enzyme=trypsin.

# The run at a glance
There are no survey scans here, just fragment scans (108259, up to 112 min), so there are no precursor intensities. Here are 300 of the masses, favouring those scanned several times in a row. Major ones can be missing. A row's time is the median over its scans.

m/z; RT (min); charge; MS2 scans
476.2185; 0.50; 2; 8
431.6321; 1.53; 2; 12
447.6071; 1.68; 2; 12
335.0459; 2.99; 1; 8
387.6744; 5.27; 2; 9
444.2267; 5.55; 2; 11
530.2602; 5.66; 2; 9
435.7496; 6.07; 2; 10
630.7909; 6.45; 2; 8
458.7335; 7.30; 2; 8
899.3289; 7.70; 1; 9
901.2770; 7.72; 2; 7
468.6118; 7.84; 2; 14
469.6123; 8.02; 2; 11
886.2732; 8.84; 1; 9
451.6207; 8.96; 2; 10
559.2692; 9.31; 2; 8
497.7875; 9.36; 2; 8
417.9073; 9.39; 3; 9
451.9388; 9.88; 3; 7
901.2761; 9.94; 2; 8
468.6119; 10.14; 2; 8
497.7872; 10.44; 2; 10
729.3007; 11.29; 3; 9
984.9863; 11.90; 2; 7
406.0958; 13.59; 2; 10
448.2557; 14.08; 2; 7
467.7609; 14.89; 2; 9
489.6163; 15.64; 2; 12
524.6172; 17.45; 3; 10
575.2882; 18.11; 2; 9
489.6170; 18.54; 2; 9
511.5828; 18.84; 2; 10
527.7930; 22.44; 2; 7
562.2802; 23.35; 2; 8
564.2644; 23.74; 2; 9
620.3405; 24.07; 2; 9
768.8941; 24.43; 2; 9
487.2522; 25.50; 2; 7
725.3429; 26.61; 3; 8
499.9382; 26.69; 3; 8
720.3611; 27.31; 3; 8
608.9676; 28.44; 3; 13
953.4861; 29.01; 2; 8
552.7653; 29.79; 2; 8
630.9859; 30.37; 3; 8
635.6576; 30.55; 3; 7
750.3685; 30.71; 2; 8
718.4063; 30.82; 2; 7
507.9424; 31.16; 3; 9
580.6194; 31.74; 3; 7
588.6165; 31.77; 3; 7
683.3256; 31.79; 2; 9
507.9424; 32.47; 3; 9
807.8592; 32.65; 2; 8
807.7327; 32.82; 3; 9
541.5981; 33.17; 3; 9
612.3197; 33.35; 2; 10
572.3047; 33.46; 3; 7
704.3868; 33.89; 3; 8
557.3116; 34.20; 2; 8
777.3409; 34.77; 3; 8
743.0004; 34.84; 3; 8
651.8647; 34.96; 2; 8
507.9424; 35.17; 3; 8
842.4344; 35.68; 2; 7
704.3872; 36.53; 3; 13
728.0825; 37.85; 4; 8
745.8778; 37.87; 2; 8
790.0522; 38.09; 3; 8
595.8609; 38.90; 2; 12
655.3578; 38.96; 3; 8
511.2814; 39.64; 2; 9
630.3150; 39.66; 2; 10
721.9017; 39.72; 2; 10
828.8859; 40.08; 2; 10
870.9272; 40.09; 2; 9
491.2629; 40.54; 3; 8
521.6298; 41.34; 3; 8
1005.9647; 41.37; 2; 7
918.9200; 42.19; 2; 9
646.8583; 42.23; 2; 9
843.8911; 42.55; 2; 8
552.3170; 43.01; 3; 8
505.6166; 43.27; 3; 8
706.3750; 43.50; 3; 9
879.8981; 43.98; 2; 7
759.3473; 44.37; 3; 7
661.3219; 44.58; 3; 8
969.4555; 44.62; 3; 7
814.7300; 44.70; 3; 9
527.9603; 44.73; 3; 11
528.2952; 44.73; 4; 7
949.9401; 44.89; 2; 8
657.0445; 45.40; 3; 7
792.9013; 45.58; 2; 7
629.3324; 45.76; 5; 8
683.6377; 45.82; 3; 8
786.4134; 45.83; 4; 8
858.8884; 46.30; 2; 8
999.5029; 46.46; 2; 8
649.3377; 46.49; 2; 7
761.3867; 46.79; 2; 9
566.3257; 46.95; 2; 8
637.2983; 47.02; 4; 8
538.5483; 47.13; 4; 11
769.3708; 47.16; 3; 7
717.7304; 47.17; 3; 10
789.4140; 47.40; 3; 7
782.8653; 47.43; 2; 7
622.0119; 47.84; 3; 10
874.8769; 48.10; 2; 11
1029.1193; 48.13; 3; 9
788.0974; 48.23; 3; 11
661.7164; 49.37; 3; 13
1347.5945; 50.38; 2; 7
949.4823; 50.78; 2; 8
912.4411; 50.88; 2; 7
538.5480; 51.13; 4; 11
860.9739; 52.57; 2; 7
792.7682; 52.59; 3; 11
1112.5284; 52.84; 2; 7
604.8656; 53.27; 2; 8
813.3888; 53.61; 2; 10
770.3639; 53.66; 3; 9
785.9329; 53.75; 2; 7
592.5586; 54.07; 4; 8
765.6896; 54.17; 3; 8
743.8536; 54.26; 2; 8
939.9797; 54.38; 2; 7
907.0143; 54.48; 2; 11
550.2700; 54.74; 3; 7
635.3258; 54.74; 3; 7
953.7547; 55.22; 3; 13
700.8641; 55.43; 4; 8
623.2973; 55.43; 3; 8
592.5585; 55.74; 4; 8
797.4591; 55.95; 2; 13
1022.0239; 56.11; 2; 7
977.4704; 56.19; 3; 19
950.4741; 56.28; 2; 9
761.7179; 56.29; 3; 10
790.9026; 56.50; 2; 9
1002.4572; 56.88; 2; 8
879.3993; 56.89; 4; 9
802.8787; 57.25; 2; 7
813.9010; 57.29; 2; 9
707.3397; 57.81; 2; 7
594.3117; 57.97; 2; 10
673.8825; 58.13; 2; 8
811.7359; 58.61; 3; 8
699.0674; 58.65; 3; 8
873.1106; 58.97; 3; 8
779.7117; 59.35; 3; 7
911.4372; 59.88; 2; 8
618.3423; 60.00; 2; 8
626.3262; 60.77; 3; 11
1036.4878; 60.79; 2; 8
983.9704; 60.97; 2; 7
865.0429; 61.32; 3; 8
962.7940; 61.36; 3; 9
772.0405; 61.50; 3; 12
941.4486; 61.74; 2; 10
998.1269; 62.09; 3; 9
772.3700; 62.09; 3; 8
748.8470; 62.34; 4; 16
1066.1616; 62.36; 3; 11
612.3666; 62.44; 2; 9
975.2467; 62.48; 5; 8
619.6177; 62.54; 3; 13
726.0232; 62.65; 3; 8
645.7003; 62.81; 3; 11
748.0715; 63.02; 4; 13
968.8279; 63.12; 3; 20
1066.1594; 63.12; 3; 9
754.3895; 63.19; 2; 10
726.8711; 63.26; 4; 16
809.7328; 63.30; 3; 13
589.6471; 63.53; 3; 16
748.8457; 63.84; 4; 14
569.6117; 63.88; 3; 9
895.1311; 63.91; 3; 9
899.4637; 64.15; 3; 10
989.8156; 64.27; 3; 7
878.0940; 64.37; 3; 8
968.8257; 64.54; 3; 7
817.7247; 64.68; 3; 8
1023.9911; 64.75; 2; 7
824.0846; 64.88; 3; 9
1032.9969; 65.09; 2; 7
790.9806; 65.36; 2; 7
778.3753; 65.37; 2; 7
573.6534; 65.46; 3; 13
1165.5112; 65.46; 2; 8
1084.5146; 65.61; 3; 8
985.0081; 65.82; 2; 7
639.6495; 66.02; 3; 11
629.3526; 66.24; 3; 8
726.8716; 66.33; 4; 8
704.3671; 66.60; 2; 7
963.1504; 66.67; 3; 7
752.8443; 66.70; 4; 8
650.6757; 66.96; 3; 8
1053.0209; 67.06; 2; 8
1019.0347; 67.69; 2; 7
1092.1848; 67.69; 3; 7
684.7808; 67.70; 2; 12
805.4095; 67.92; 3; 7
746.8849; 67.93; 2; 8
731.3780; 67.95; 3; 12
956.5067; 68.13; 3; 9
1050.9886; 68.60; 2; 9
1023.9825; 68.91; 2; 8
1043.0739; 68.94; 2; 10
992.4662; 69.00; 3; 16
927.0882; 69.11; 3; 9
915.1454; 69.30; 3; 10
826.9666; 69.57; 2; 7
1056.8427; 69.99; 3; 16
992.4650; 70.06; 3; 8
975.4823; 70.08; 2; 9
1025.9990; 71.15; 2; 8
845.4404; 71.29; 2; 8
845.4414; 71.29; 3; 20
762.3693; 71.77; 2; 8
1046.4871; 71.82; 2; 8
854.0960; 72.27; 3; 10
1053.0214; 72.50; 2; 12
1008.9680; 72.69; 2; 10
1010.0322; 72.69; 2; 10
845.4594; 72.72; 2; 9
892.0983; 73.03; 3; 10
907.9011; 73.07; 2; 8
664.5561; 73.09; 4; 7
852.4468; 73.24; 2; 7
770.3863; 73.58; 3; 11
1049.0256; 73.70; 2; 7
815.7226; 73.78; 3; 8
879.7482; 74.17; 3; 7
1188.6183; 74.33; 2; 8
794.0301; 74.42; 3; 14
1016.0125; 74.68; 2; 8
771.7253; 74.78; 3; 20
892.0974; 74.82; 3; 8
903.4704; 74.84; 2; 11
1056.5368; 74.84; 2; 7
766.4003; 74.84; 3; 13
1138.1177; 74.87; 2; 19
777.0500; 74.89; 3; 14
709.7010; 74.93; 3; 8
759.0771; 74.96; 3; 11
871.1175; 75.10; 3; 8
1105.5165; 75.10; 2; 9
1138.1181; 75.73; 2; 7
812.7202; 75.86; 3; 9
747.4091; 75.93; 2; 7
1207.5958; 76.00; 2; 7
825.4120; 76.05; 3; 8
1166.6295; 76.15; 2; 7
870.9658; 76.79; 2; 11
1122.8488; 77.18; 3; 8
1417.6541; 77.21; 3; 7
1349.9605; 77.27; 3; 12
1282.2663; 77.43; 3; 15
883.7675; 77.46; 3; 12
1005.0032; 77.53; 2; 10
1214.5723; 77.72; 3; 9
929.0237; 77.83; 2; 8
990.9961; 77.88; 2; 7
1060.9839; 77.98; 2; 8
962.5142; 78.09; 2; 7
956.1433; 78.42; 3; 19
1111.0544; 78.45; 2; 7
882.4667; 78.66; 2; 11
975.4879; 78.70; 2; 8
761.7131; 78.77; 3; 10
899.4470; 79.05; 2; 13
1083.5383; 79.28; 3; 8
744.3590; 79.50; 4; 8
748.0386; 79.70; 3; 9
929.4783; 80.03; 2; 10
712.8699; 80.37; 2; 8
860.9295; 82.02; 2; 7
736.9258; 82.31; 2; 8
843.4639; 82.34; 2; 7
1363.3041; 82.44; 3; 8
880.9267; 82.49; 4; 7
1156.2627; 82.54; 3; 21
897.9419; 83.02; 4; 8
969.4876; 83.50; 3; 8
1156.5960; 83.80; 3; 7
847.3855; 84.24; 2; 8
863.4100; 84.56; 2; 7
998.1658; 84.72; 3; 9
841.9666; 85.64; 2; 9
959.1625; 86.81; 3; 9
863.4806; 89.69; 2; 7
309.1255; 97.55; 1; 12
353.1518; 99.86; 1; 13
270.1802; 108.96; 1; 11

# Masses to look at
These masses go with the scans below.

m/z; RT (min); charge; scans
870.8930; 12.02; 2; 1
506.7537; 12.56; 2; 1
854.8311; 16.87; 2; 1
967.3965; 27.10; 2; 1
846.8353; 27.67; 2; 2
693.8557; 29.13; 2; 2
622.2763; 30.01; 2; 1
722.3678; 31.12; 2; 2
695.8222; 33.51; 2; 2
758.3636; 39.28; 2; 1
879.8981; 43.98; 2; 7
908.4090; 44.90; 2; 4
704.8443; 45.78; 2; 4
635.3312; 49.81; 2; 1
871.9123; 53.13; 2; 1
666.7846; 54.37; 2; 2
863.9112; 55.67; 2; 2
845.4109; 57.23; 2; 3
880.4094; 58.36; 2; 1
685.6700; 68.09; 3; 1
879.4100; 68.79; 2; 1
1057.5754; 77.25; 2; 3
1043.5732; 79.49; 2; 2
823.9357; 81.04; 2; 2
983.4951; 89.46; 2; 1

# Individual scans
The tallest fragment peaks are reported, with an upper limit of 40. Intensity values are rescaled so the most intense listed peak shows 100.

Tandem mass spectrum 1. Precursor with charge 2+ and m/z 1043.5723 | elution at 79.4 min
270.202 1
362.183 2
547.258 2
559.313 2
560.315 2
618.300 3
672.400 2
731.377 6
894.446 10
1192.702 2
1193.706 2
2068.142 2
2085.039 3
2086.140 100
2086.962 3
Assignments:
m/z 559.313: y5
m/z 672.400: y6 +L
m/z 1192.702: y11
m/z 362.183: b3 +[Gln->pyro-Glu]-QLH
m/z 547.258: b5 +GQ
m/z 618.300: b6 +A
m/z 731.377: b7 +I
m/z 894.446: b8 +Y
m/z 2086.140: parent
m/z 1193.706: y11 iso1
Top hit: [Gln->pyro-Glu]-QLHGQAIYPPINVLPSLSR
Match probability: 0.90

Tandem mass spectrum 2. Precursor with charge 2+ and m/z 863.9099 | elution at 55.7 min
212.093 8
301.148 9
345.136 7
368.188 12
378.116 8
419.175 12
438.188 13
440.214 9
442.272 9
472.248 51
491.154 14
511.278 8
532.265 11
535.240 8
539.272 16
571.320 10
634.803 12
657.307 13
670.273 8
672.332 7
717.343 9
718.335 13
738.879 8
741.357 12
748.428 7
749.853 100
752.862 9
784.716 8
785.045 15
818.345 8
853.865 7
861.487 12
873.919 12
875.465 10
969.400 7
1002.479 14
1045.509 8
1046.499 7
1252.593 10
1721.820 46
Assignments:
m/z 532.265: y4
m/z 717.343: y6 +AN
m/z 1002.479: y9 +DAV
m/z 749.853: y14^2
m/z 440.214: b4
m/z 539.272: b5 +V
m/z 741.357: y14-NH3^2
m/z 511.278: a5
m/z 368.188: int PNVG
Top hit: DLPNVGEDAVANLDER
Match probability: 0.90

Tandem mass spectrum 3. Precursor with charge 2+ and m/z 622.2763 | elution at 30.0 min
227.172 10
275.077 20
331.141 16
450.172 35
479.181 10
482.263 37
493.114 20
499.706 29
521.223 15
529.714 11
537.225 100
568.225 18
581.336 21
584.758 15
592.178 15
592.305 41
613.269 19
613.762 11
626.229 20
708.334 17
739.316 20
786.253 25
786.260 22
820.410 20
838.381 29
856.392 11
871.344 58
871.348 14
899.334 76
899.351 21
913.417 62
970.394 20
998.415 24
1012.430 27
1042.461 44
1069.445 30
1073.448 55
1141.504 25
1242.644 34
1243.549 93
Assignments:
m/z 482.263: y5
m/z 581.336: y6 +V
m/z 856.392: y8 +C[Carbamidomethyl]D
m/z 913.417: y9 +G
m/z 1073.448: y10 +C[Carbamidomethyl]
m/z 537.225: y10^2
m/z 331.141: b3 +GIC[Carbamidomethyl]
m/z 899.351: b8
m/z 450.172: b8^2
m/z 1069.445: b10 +GI
m/z 584.758: b11^2 +V
m/z 838.381: y8-H2O
m/z 871.348: a8
m/z 613.269: parent-H2O^2
m/z 613.762: parent-NH3^2
m/z 1243.549: parent
m/z 493.114: int C[Carbamidomethyl]GC[Carbamidomethyl]D
Top hit: GIC[Carbamidomethyl]GC[Carbamidomethyl]DVHGIVG
Match probability: 0.99

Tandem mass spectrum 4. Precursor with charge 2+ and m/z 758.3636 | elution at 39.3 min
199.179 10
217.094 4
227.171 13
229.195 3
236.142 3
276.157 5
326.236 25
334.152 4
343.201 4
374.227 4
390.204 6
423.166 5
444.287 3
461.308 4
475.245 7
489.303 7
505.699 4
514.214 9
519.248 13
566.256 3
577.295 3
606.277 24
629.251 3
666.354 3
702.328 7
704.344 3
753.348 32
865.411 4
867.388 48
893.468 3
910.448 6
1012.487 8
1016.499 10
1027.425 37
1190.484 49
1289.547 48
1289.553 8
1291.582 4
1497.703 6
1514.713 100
Assignments:
m/z 390.204: y3 +NTR
m/z 519.248: y4 +E
m/z 606.277: y5 +S
m/z 753.348: y6 +F
m/z 867.388: y7 +N
m/z 1027.425: y8 +C[Carbamidomethyl]
m/z 514.214: y8^2
m/z 1190.484: y9 +Y
m/z 1289.553: y10 +V
m/z 227.171: b2 +LI
m/z 326.236: b3 +V
m/z 489.303: b4 +Y
m/z 910.448: b7 +C[Carbamidomethyl]NF
m/z 505.699: y8-NH3^2
m/z 199.179: a2
m/z 461.308: a4
m/z 423.166: int VYC[Carbamidomethyl]
Top hit: LIVYC[Carbamidomethyl]NFSENTR
Match probability: 0.99

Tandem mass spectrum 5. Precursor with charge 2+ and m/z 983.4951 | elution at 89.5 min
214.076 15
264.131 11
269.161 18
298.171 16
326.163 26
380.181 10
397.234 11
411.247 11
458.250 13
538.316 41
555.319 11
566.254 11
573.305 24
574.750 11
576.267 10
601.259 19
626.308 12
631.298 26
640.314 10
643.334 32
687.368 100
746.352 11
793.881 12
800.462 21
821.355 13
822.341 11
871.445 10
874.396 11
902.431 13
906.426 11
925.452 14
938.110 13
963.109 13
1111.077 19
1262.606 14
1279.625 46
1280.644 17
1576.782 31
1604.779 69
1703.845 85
Assignments:
m/z 687.368: y6
m/z 800.462: y7 +L
m/z 643.334: b7
m/z 1279.625: b13
m/z 1604.779: b16 +PDI
m/z 1703.845: b17 +V
m/z 298.171: b3-H2O
m/z 626.308: b7-NH3
m/z 1262.606: b13-NH3
m/z 1576.782: a16
Top hit: LTTAANAGDYSTLPDIVLM
Match probability: 0.85

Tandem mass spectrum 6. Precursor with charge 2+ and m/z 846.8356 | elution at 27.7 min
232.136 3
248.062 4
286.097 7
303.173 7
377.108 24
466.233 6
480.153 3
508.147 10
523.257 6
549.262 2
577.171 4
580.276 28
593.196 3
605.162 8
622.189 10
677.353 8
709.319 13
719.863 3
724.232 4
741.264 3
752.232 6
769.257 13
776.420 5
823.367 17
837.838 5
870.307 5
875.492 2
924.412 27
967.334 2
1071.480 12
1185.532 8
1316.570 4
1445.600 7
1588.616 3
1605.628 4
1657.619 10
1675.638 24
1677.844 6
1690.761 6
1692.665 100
Assignments:
m/z 232.136: y2 +GR
m/z 303.173: y3 +A
m/z 466.233: y4 +Y
m/z 523.257: y5 +G
m/z 580.276: y6 +G
m/z 709.319: y7 +E
m/z 823.367: y8 +N
m/z 924.412: y9 +T
m/z 1071.480: y10 +F
m/z 1185.532: y11 +N
m/z 1316.570: y12 +M
m/z 1445.600: y13 +E
m/z 1605.628: y14 +C[Carbamidomethyl]
m/z 377.108: b3 +SC[Carbamidomethyl]E
m/z 508.147: b4 +M
m/z 622.189: b5 +N
m/z 769.257: b6 +F
m/z 870.307: b7 +T
m/z 1588.616: y14-NH3
m/z 605.162: b5-NH3
m/z 752.232: b6-NH3
m/z 967.334: b8-NH3
m/z 480.153: a4
m/z 741.264: a6
m/z 837.838: parent-H2O^2
m/z 1692.665: parent
Top hit: SC[Carbamidomethyl]EMNFTNEGGYAGR
Match probability: 0.99

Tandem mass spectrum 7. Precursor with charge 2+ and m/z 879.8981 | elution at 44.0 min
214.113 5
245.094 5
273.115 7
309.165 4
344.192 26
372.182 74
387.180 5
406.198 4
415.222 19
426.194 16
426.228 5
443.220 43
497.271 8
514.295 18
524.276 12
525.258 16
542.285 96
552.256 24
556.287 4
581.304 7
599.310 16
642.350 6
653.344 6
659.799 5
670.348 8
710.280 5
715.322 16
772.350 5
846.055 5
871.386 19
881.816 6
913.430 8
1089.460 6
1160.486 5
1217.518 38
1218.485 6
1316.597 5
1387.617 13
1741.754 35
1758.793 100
Assignments:
m/z 552.256: y4
m/z 715.322: y5 +Y
m/z 1089.460: y8 +ENM
m/z 1160.486: y9 +A
m/z 1217.518: y10 +G
m/z 1316.597: y11 +V
m/z 1387.617: y12 +A
m/z 273.115: b3 +GTN
m/z 372.182: b4 +V
m/z 443.220: b5 +A
m/z 542.285: b6 +V
m/z 599.310: b7 +G
m/z 670.348: b8 +A
m/z 913.430: b10 +EN
m/z 387.180: y3-H2O
m/z 426.194: b5-NH3
m/z 524.276: b6-H2O
m/z 525.258: b6-NH3
m/z 581.304: b7-H2O
m/z 344.192: a4
m/z 514.295: a6
m/z 642.350: a8
m/z 871.386: parent-NH3^2
m/z 1758.793: parent
Top hit: GTNVAVGAENMYFEEK
Match probability: 0.99

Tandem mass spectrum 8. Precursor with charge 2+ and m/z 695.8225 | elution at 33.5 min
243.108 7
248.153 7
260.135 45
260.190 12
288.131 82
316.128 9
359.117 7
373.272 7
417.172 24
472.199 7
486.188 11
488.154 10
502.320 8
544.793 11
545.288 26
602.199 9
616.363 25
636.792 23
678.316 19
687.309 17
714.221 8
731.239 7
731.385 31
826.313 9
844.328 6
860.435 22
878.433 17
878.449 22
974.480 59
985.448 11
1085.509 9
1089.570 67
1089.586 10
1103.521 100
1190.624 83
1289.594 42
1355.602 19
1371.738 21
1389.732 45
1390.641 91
Assignments:
m/z 260.190: y2 +LK
m/z 373.272: y3 +I
m/z 502.320: y4 +E
m/z 616.363: y5 +N
m/z 731.385: y6 +D
m/z 860.435: y7 +E
m/z 974.480: y8 +N
m/z 1103.521: y9 +E
m/z 1289.594: y10 +W
m/z 288.131: b2 +TW
m/z 417.172: b3 +E
m/z 1085.509: y9-H2O
m/z 636.792: y10-NH3^2
m/z 260.135: a2
m/z 687.309: parent-NH3^2
m/z 1390.641: parent
m/z 316.128: int WE
m/z 359.117: int NED
m/z 472.199: int DNEI
Top hit: TWENEDNEILK
Match probability: 0.99

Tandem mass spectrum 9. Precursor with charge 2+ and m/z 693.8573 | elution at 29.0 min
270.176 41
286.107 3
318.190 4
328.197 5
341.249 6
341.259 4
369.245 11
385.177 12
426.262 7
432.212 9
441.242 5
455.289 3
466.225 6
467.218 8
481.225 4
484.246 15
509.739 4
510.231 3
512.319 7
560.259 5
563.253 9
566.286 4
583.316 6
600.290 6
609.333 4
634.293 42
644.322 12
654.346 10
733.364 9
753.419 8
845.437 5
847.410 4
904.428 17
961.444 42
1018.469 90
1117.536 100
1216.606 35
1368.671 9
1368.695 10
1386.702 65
Assignments:
m/z 432.212: y4
m/z 563.253: y5 +M
m/z 634.293: y6 +A
m/z 733.364: y7 +V
m/z 847.410: y8 +N
m/z 904.428: y9 +G
m/z 961.444: y10 +G
m/z 481.225: y10^2
m/z 1018.469: y11 +G
m/z 509.739: y11^2
m/z 1117.536: y12 +V
m/z 1216.606: y13 +V
m/z 644.322: y14^2 +A
m/z 270.176: b3 +VAV
m/z 369.245: b4 +V
m/z 426.262: b5 +G
m/z 654.346: b8 +GGN
m/z 753.419: b9 +V
m/z 600.290: y13-NH3^2
m/z 1386.702: parent
Top hit: VAVVGGGNVAMDAAR
Match probability: 0.99

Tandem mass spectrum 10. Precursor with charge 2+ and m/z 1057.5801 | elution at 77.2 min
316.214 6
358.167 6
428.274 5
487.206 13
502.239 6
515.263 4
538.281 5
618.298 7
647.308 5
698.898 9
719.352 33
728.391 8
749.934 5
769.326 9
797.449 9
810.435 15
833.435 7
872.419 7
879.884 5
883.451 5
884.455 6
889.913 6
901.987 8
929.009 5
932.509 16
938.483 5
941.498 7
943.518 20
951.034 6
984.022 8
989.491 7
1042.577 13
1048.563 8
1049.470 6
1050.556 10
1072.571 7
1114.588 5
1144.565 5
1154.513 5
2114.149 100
Assignments:
m/z 618.298: y6
m/z 719.352: y7 +T
m/z 1042.577: y10 +PLI
m/z 951.034: y18^2
m/z 797.449: b7
m/z 1072.571: b10 +FGA
m/z 941.498: b18^2
m/z 883.451: b17-NH3^2
m/z 932.509: b18-H2O^2
m/z 1048.563: parent-H2O^2
m/z 2114.149: parent
Top hit: NVVLDKQFGAPLITNDGVTI
Match probability: 0.85

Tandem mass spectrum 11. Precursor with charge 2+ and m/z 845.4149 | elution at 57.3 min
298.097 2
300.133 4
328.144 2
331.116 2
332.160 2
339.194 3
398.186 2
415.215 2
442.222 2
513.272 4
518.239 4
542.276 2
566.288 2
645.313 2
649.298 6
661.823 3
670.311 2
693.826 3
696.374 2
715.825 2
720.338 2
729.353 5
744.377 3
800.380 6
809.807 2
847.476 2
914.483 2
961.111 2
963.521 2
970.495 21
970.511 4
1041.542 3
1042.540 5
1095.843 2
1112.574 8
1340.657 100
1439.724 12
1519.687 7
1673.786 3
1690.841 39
Assignments:
m/z 566.288: y5
m/z 729.353: y6 +Y
m/z 800.380: y7 +A
m/z 970.495: y9 +GL
m/z 1041.542: y10 +A
m/z 1112.574: y11 +A
m/z 1340.657: y13 +PM
m/z 1439.724: y14 +V
m/z 649.298: b6
m/z 720.338: b7 +A
m/z 332.160: b3-H2O
Top hit: YSVPMAAGLAYNYAAK
Match probability: 0.99

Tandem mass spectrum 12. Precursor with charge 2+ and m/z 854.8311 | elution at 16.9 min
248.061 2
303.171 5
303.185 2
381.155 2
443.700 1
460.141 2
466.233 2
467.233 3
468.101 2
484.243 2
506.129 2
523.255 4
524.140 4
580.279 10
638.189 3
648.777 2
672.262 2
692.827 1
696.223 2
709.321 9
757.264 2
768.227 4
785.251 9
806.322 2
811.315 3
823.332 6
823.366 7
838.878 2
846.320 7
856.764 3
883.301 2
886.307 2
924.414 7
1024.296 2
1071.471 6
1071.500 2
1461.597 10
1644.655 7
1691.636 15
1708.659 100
Compared with scan 6, this peptide measures about 15.99 Da heavier. The peaks in common include that scan's y3, y4, y5, y6, y7, y8, y9 and y10. Moved by the same mass: scan 6's b4 to 524.140, b5 to 638.189, b6 to 785.251, b7 to 886.307, y13 to 1461.597.
Assignments:
m/z 303.171: y3 +AGR
m/z 466.233: y4 +Y
m/z 523.255: y5 +G
m/z 580.279: y6 +G
m/z 709.321: y7 +E
m/z 823.366: y8 +N
m/z 924.414: y9 +T
m/z 1071.471: y10 +F
m/z 1461.597: y13 +EM[Oxidation]N
m/z 811.315: y14^2 +C[Carbamidomethyl]
m/z 524.140: b4
m/z 638.189: b5 +N
m/z 785.251: b6 +F
m/z 886.307: b7 +T
m/z 806.322: y8-NH3
m/z 506.129: b4-H2O
m/z 768.227: b6-NH3
m/z 757.264: a6
m/z 846.320: parent-NH3^2
m/z 1708.659: parent
Top hit: SC[Carbamidomethyl]EM[Oxidation]NFTNEGGYAGR
Match probability: 0.99

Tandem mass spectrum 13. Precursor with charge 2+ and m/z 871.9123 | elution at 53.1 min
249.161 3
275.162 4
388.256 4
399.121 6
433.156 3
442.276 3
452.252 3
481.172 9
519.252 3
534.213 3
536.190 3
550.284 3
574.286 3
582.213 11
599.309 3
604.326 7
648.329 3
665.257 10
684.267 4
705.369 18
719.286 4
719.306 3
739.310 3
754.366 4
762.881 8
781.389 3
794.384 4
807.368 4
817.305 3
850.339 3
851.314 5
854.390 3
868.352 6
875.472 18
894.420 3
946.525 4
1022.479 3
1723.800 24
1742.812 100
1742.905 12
Assignments:
m/z 388.256: y4
m/z 604.326: y6 +DT
m/z 705.369: y7 +T
m/z 875.472: y9 +GL
m/z 946.525: y10 +A
m/z 762.881: y15^2
m/z 481.172: b4
m/z 582.213: b5 +T
m/z 868.352: b8 +TNA
m/z 754.366: y15-NH3^2
m/z 665.257: b6-H2O
m/z 850.339: b8-H2O
m/z 851.314: b8-NH3
m/z 1742.812: parent
Top hit: MSFDTTNAGLTDTLAGK
Match probability: 0.99

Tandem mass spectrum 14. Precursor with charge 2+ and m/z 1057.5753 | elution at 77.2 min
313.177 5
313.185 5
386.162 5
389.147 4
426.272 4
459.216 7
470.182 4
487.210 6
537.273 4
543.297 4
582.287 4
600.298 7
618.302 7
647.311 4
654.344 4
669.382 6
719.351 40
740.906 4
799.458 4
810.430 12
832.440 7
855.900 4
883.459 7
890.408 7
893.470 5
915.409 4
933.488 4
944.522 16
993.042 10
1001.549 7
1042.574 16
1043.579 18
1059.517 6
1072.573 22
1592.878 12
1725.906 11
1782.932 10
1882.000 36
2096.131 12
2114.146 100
Same precursor as scan 10 and at about the same time. Recurring here: that scan's b10, y6, y7 and y10.
Assignments:
m/z 618.302: y6
m/z 719.351: y7 +T
m/z 832.440: y8 +I
m/z 1042.574: y10 +PL
m/z 313.185: b3 +NVV
m/z 426.272: b4 +L
m/z 669.382: b6 +DK
m/z 944.522: b8 +QF
m/z 1001.549: b9 +G
m/z 1072.573: b10 +A
m/z 1725.906: b16
m/z 1782.932: b17 +G
m/z 1882.000: b18 +V
m/z 600.298: y6-H2O
m/z 1592.878: b15-H2O
m/z 883.459: b17-NH3^2
m/z 2114.146: parent
m/z 654.344: int PLITND
m/z 1043.579: y10 iso1
Top hit: NVVLDKQFGAPLITNDGVTI
Match probability: 0.99

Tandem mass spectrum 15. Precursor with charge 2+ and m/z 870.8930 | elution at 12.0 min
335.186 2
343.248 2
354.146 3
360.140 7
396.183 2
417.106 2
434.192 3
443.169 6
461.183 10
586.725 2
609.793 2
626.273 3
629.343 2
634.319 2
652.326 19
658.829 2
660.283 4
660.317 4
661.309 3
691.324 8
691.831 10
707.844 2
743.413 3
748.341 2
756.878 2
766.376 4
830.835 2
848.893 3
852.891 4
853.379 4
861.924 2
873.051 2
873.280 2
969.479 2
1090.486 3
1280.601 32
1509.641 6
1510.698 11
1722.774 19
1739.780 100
Assignments:
m/z 335.186: y3 +TSK
m/z 652.326: y6 +PYG
m/z 766.376: y7 +N
m/z 1280.601: y13
m/z 691.324: y14^2 +T
m/z 1510.698: y15 +E
m/z 360.140: b3 +TEE
m/z 461.183: b4 +T
m/z 634.319: y6-H2O
m/z 443.169: b4-H2O
m/z 691.831: y14^2 iso1
Top hit: TEETPTGGTTNPYGTSK
Match probability: 0.90

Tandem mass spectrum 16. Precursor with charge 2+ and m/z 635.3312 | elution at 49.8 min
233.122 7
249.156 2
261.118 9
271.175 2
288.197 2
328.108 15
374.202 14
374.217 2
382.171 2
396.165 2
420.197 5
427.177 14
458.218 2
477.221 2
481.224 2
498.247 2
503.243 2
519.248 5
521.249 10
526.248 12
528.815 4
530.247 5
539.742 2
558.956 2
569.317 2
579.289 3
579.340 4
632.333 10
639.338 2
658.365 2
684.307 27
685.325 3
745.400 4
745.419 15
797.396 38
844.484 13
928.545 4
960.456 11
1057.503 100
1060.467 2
Assignments:
m/z 420.197: y3 +MNR
m/z 521.249: y4 +T
m/z 684.307: y5 +Y
m/z 797.396: y6 +L
m/z 960.456: y7 +Y
m/z 1057.503: y8 +P
m/z 503.243: y4-H2O
m/z 374.202: int PYL
Top hit: LVPYLYTMNR
Match probability: 0.99

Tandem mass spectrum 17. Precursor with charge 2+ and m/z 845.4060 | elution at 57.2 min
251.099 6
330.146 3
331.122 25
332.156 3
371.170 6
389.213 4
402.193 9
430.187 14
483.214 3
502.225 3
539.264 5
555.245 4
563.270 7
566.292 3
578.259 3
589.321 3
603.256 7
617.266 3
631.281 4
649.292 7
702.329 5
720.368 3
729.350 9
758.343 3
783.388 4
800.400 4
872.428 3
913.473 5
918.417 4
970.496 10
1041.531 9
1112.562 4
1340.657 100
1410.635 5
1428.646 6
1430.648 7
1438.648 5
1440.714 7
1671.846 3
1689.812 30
Same precursor as scan 11 and at about the same time. Recurring here: scan 11's b6, y5, y6, y9, y10, y11 and y13.
Assignments:
m/z 566.292: y5
m/z 729.350: y6 +Y
m/z 800.400: y7 +A
m/z 913.473: y8 +L
m/z 970.496: y9 +G
m/z 1041.531: y10 +A
m/z 1112.562: y11 +A
m/z 1340.657: y13 +PM
m/z 720.368: y14^2 +V
m/z 251.099: b2 +YS
m/z 578.259: b5 +VPM
m/z 649.292: b6 +A
m/z 332.156: b3-H2O
m/z 631.281: b6-H2O
m/z 702.329: b7-H2O
m/z 872.428: b9-H2O
m/z 1689.812: parent
m/z 371.170: int PMAA
Top hit: YSVPMAAGLAYNYAAK
Match probability: 0.99

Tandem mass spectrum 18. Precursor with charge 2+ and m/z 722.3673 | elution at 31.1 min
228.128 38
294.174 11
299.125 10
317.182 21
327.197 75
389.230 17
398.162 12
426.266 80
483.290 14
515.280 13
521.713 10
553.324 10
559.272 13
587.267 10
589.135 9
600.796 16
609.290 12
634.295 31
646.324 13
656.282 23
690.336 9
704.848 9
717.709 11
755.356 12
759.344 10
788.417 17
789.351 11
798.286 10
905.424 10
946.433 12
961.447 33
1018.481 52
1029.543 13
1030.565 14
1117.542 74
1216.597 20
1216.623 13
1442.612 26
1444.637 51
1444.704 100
Assignments:
m/z 634.295: y6
m/z 961.447: y10
m/z 1018.481: y11 +G
m/z 1117.542: y12 +V
m/z 559.272: y12^2
m/z 1216.623: y13 +V
m/z 327.197: b3 +[Carbamidomethyl]-VAV
m/z 426.266: b4 +V
m/z 483.290: b5 +G
Top hit: [Carbamidomethyl]-VAVVGGGNVAMDAAR
Match probability: 0.40

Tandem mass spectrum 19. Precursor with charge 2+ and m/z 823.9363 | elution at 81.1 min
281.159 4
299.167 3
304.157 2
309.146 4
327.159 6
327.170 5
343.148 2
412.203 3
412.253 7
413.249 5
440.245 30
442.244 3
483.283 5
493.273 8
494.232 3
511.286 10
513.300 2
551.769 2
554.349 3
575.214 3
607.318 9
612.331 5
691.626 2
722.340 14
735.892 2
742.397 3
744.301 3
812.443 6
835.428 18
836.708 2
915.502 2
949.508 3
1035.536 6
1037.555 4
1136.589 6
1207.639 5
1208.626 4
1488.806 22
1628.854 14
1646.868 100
Assignments:
m/z 494.232: y4
m/z 607.318: y5 +L
m/z 722.340: y6 +D
m/z 835.428: y7 +I
m/z 1035.536: y9 +SL
m/z 1136.589: y10 +T
m/z 1207.639: y11 +A
m/z 1488.806: y14 +PAI
m/z 327.170: b4
m/z 440.245: b5 +I
m/z 511.286: b6 +A
m/z 612.331: b7 +T
m/z 812.443: b9 +SL
m/z 735.892: y14-H2O^2
m/z 493.273: b6-H2O
m/z 299.167: a4
m/z 412.253: a5
m/z 1646.868: parent
Top hit: TGPAIATSLIDLGDRF
Match probability: 0.99

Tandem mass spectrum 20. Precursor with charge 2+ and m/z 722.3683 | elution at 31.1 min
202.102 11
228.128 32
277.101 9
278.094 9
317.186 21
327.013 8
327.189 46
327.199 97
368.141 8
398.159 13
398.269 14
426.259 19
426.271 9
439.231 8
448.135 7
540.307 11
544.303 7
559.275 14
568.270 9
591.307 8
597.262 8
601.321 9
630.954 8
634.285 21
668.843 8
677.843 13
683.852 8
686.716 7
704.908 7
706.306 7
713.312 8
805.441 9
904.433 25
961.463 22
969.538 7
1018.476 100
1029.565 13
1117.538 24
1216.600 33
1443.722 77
Assignments:
m/z 904.433: y9
m/z 961.463: y10 +G
m/z 1018.476: y11 +G
m/z 1117.538: y12 +V
m/z 559.275: y12^2
m/z 1216.600: y13 +V
m/z 327.199: b3 +[Carbamidomethyl]-VAV
m/z 426.271: b4 +V
m/z 540.307: b6 +GG
Top hit: [Carbamidomethyl]-VAVVGGGNVAMDAAR
Match probability: 0.40

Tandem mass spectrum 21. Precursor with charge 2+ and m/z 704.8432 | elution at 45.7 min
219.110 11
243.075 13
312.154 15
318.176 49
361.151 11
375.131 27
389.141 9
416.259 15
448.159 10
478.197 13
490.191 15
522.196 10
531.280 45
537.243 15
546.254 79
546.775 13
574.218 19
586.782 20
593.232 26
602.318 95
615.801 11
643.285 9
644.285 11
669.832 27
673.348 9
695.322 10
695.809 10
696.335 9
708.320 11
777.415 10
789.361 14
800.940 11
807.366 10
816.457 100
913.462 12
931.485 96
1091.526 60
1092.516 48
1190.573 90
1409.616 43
Assignments:
m/z 416.259: y3 +QIR
m/z 531.280: y4 +D
m/z 602.318: y5 +A
m/z 816.457: y7 +LT
m/z 931.485: y8 +D
m/z 1091.526: y9 +C[Carbamidomethyl]
m/z 546.254: y9^2
m/z 1190.573: y10 +V
m/z 219.110: b2 +AF
m/z 318.176: b3 +V
m/z 593.232: b5 +C[Carbamidomethyl]D
m/z 807.366: b7 +LT
m/z 913.462: y8-H2O
m/z 537.243: y9-H2O^2
m/z 586.782: y10-H2O^2
m/z 789.361: b7-H2O
m/z 696.335: parent-NH3^2
m/z 375.131: int VC[Carbamidomethyl]D
m/z 490.191: int C[Carbamidomethyl]DLT
m/z 522.196: int FVC[Carbamidomethyl]D
Top hit: AFVC[Carbamidomethyl]DLTADQIR
Match probability: 0.99

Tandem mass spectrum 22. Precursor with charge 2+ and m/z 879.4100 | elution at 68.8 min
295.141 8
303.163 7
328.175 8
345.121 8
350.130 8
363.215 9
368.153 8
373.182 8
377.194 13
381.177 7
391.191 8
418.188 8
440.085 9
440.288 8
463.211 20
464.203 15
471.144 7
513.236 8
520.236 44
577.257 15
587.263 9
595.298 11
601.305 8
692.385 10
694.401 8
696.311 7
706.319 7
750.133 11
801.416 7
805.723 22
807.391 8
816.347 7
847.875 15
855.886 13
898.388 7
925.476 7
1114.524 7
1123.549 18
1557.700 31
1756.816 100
Assignments:
m/z 377.194: y3 +MAR
m/z 595.298: y5 +FA
m/z 1557.700: y13
m/z 463.211: b4
m/z 577.257: b5 +N
m/z 816.347: b7-H2O
Top hit: LSFDNQEDTLFAMAR
Match probability: 0.90

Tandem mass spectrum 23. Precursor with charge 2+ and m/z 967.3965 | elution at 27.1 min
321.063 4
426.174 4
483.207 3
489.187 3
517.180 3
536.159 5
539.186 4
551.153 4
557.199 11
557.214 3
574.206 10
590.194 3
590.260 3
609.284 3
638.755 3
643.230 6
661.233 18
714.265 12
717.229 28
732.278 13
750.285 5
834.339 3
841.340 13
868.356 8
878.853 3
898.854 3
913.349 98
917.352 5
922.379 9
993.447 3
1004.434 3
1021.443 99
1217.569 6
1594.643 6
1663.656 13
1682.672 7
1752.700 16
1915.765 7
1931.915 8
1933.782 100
Assignments:
m/z 557.199: y5
m/z 717.229: y6 +C[Carbamidomethyl]
m/z 913.349: y8 +PV
m/z 590.260: b5
m/z 750.285: b6 +C[Carbamidomethyl]
m/z 922.379: b8 +TA
m/z 1021.443: b9 +V
m/z 1217.569: b11 +PV
m/z 609.284: b11^2
m/z 1594.643: b14 +C[Carbamidomethyl]C[Carbamidomethyl]G
m/z 841.340: b15^2 +S
m/z 1752.700: b16 +A
m/z 539.186: y5-H2O
m/z 732.278: b6-H2O
m/z 1663.656: b15-H2O
m/z 868.356: b16-NH3^2
m/z 993.447: a9
m/z 1933.782: parent
m/z 551.153: int TC[Carbamidomethyl]EC[Carbamidomethyl]
m/z 574.206: int PVC[Carbamidomethyl]C[Carbamidomethyl]G
Top hit: KATC[Carbamidomethyl]EC[Carbamidomethyl]TAVPVC[Carbamidomethyl]C[Carbamidomethyl]GSAY
Match probability: 0.99

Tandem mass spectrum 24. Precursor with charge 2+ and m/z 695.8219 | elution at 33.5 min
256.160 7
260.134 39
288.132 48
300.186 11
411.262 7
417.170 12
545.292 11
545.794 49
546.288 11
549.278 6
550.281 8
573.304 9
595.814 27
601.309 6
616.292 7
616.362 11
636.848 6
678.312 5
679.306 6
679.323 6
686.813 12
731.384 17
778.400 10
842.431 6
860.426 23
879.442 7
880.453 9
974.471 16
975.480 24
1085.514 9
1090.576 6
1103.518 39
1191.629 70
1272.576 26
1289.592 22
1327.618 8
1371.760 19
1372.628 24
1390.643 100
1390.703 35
Same precursor as scan 8 and at about the same time. The peaks in common include that scan's b2, b3, y5, y6, y7, y8, y9 and y10.
Assignments:
m/z 616.362: y5
m/z 731.384: y6 +D
m/z 860.426: y7 +E
m/z 974.471: y8 +N
m/z 1103.518: y9 +E
m/z 1289.592: y10 +W
m/z 288.132: b2 +TW
m/z 417.170: b3 +E
m/z 842.431: y7-H2O
m/z 1085.514: y9-H2O
m/z 1272.576: y10-NH3
m/z 260.134: a2
m/z 686.813: parent-H2O^2
m/z 1390.643: parent
Top hit: TWENEDNEILK
Match probability: 0.99

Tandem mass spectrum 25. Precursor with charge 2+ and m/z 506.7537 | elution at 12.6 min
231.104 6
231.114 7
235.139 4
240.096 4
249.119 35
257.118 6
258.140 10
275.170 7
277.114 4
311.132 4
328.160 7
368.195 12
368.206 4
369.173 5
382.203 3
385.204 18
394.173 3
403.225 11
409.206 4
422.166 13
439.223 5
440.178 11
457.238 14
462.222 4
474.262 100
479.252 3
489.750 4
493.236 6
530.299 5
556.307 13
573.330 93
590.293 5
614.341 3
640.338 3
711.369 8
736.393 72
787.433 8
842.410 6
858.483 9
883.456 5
Assignments:
m/z 275.170: y2 +QK
m/z 403.225: y3 +Q
m/z 474.262: y4 +A
m/z 573.330: y5 +V
m/z 736.393: y6 +Y
m/z 883.456: y7 +F
m/z 277.114: b2 +EF
m/z 440.178: b3 +Y
m/z 258.140: y2-NH3
m/z 457.238: y4-NH3
m/z 556.307: y5-NH3
m/z 422.166: b3-H2O
m/z 249.119: a2
m/z 328.160: int AQQ
Top hit: EFYVAQQK
Match probability: 0.99

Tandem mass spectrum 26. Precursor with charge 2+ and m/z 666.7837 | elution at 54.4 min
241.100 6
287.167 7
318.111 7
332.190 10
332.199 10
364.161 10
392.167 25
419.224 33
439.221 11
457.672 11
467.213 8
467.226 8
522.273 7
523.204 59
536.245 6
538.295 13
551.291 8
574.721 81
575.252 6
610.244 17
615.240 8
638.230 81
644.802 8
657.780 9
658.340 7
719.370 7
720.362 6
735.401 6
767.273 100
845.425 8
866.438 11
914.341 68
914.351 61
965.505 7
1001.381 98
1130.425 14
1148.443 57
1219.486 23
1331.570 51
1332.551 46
Assignments:
m/z 392.167: y3 +GC[Carbamidomethyl]R
m/z 523.204: y4 +M
m/z 638.230: y5 +D
m/z 767.273: y6 +E
m/z 914.351: y7 +F
m/z 457.672: y7^2
m/z 1001.381: y8 +S
m/z 1148.443: y9 +F
m/z 574.721: y9^2
m/z 1219.486: y10 +A
m/z 610.244: y10^2
m/z 332.199: b3 +IAF
m/z 419.224: b4 +S
m/z 1130.425: y9-H2O
m/z 657.780: parent-H2O^2
m/z 1332.551: parent
Top hit: IAFSFEDMGC[Carbamidomethyl]R
Match probability: 0.99

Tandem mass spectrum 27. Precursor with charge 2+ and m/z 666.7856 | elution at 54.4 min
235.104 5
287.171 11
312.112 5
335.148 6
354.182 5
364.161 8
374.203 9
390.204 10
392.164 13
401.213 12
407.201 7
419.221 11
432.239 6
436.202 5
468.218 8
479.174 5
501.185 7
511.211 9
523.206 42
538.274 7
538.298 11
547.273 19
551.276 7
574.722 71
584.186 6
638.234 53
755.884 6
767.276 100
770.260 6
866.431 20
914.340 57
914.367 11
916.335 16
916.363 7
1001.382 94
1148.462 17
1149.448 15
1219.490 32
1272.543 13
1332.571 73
Same precursor as scan 26 and at about the same time. Recurring here: that scan's y4, y5, y6, y7, y8, y9, y9^2 and y10.
Assignments:
m/z 335.148: y2 +C[Carbamidomethyl]R
m/z 392.164: y3 +G
m/z 523.206: y4 +M
m/z 638.234: y5 +D
m/z 767.276: y6 +E
m/z 914.340: y7 +F
m/z 1001.382: y8 +S
m/z 501.185: y8^2
m/z 1148.462: y9 +F
m/z 574.722: y9^2
m/z 1219.490: y10 +A
m/z 419.221: b4
m/z 401.213: b4-H2O
m/z 235.104: int FS
m/z 479.174: int SFED
m/z 511.211: int FSFE
Top hit: IAFSFEDMGC[Carbamidomethyl]R
Match probability: 0.99

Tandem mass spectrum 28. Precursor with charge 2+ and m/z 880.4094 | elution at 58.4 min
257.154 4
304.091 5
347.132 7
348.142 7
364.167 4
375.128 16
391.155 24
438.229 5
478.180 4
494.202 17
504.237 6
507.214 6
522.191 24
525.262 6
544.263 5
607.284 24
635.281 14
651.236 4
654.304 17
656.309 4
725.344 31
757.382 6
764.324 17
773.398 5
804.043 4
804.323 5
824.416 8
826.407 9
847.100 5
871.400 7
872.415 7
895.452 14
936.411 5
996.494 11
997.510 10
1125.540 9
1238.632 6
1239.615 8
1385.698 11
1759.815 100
Assignments:
m/z 438.229: y3 +YQK
m/z 525.262: y4 +S
m/z 654.304: y5 +E
m/z 725.344: y6 +A
m/z 824.416: y7 +V
m/z 895.452: y8 +A
m/z 996.494: y9 +T
m/z 1125.540: y10 +E
m/z 1238.632: y11 +I
m/z 1385.698: y12 +F
m/z 757.382: y14^2 +GA
m/z 304.091: b3 +MDG
m/z 375.128: b4 +A
m/z 635.281: b6 +FI
m/z 764.324: b7 +E
m/z 936.411: b9 +TA
m/z 607.284: a6
m/z 871.400: parent-H2O^2
m/z 1759.815: parent
Top hit: MDGAFIETAVAESYQK
Match probability: 0.99

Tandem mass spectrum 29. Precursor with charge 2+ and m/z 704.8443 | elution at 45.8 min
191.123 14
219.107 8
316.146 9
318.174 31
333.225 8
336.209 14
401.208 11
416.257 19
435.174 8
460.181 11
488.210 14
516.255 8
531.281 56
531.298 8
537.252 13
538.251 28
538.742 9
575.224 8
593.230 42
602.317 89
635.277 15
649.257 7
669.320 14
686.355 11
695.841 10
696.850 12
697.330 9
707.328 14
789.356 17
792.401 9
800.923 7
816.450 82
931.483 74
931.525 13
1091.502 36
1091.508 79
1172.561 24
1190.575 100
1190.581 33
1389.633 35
The same precursor as scan 21 and at about the same time. The peaks in common include that scan's b5, y3, y4, y5, y7, y8, y9 and y10.
Assignments:
m/z 416.257: y3 +QIR
m/z 531.281: y4 +D
m/z 602.317: y5 +A
m/z 816.450: y7 +LT
m/z 931.483: y8 +D
m/z 1091.508: y9 +C[Carbamidomethyl]
m/z 1190.581: y10 +V
m/z 669.320: y11^2 +F
m/z 219.107: b2 +AF
m/z 318.174: b3 +V
m/z 593.230: b5 +C[Carbamidomethyl]D
m/z 686.355: y6-NH3
m/z 537.252: y9-H2O^2
m/z 1172.561: y10-H2O
m/z 575.224: b5-H2O
m/z 789.356: b7-H2O
m/z 695.841: parent-H2O^2
m/z 488.210: int VC[Carbamidomethyl]DL
Top hit: AFVC[Carbamidomethyl]DLTADQIR
Match probability: 0.99

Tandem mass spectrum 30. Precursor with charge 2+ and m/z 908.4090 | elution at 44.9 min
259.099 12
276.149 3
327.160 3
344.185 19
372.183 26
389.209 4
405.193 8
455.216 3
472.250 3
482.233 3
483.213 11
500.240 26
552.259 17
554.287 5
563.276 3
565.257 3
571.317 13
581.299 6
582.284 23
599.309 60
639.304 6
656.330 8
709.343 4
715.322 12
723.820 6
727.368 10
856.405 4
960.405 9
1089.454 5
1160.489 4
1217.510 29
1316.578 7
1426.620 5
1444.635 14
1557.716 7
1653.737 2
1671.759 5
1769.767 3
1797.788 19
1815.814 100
Assignments: none
Top hit: unassigned

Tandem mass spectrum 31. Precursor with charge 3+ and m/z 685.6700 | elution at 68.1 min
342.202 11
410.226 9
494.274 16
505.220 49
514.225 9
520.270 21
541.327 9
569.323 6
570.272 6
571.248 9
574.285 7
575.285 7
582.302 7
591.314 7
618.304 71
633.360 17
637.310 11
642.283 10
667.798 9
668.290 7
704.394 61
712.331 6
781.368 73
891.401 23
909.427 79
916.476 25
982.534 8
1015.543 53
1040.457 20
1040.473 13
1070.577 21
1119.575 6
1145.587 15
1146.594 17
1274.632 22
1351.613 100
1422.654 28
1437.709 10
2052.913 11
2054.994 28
Assignments:
m/z 505.220: y4
m/z 618.304: y5 +L
m/z 781.368: y6 +Y
m/z 909.427: y7 +Q
m/z 1040.473: y8 +M
m/z 570.272: y9^2 +V
m/z 1351.613: y11 +PD
m/z 1422.654: y12 +A
m/z 520.270: b4
m/z 633.360: b5 +L
m/z 704.394: b6 +A
m/z 916.476: b8 +PD
m/z 1015.543: b9 +V
m/z 1146.594: b10 +M
m/z 1274.632: b11 +Q
m/z 1437.709: b12 +Y
m/z 667.798: y11-NH3^2
m/z 2054.994: parent
m/z 342.202: int DIL
m/z 571.248: int PDVMQ
Top hit: YKDILAPDVMQYLDENK
Match probability: 0.99

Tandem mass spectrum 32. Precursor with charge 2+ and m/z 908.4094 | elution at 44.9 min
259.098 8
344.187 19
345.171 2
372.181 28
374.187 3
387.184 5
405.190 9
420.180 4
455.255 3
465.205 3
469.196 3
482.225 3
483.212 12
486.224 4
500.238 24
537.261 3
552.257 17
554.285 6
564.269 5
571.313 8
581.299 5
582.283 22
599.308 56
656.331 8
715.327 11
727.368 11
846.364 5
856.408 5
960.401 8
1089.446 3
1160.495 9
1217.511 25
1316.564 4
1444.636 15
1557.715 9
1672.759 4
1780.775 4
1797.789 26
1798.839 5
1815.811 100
Assignments: none
Top hit: not identified

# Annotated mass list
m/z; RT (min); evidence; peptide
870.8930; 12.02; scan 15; TEETPTGGTTNPYGTSK
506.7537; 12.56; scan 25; EFYVAQQK
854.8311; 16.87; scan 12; SC[Carbamidomethyl]EM[Oxidation]NFTNEGGYAGR
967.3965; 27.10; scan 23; KATC[Carbamidomethyl]EC[Carbamidomethyl]TAVPVC[Carbamidomethyl]C[Carbamidomethyl]GSAY
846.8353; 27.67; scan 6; SC[Carbamidomethyl]EMNFTNEGGYAGR
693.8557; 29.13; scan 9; VAVVGGGNVAMDAAR
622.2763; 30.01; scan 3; GIC[Carbamidomethyl]GC[Carbamidomethyl]DVHGIVG
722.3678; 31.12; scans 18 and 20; [Carbamidomethyl]-VAVVGGGNVAMDAAR (only a guess)
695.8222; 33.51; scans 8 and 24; TWENEDNEILK
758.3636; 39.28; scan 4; LIVYC[Carbamidomethyl]NFSENTR
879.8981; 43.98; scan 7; GTNVAVGAENMYFEEK
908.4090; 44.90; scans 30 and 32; unknown
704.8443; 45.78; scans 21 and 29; AFVC[Carbamidomethyl]DLTADQIR
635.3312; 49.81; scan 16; LVPYLYTMNR
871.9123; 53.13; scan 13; MSFDTTNAGLTDTLAGK
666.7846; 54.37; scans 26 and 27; IAFSFEDMGC[Carbamidomethyl]R
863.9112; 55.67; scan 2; DLPNVGEDAVANLDER
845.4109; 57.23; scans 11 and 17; YSVPMAAGLAYNYAAK
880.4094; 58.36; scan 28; MDGAFIETAVAESYQK
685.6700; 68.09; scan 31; YKDILAPDVMQYLDENK
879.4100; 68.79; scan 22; LSFDNQEDTLFAMAR
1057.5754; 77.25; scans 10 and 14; NVVLDKQFGAPLITNDGVTI
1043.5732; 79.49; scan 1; [Gln->pyro-Glu]-QLHGQAIYPPINVLPSLSR
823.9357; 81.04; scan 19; TGPAIATSLIDLGDRF
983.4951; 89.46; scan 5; LTTAANAGDYSTLPDIVLM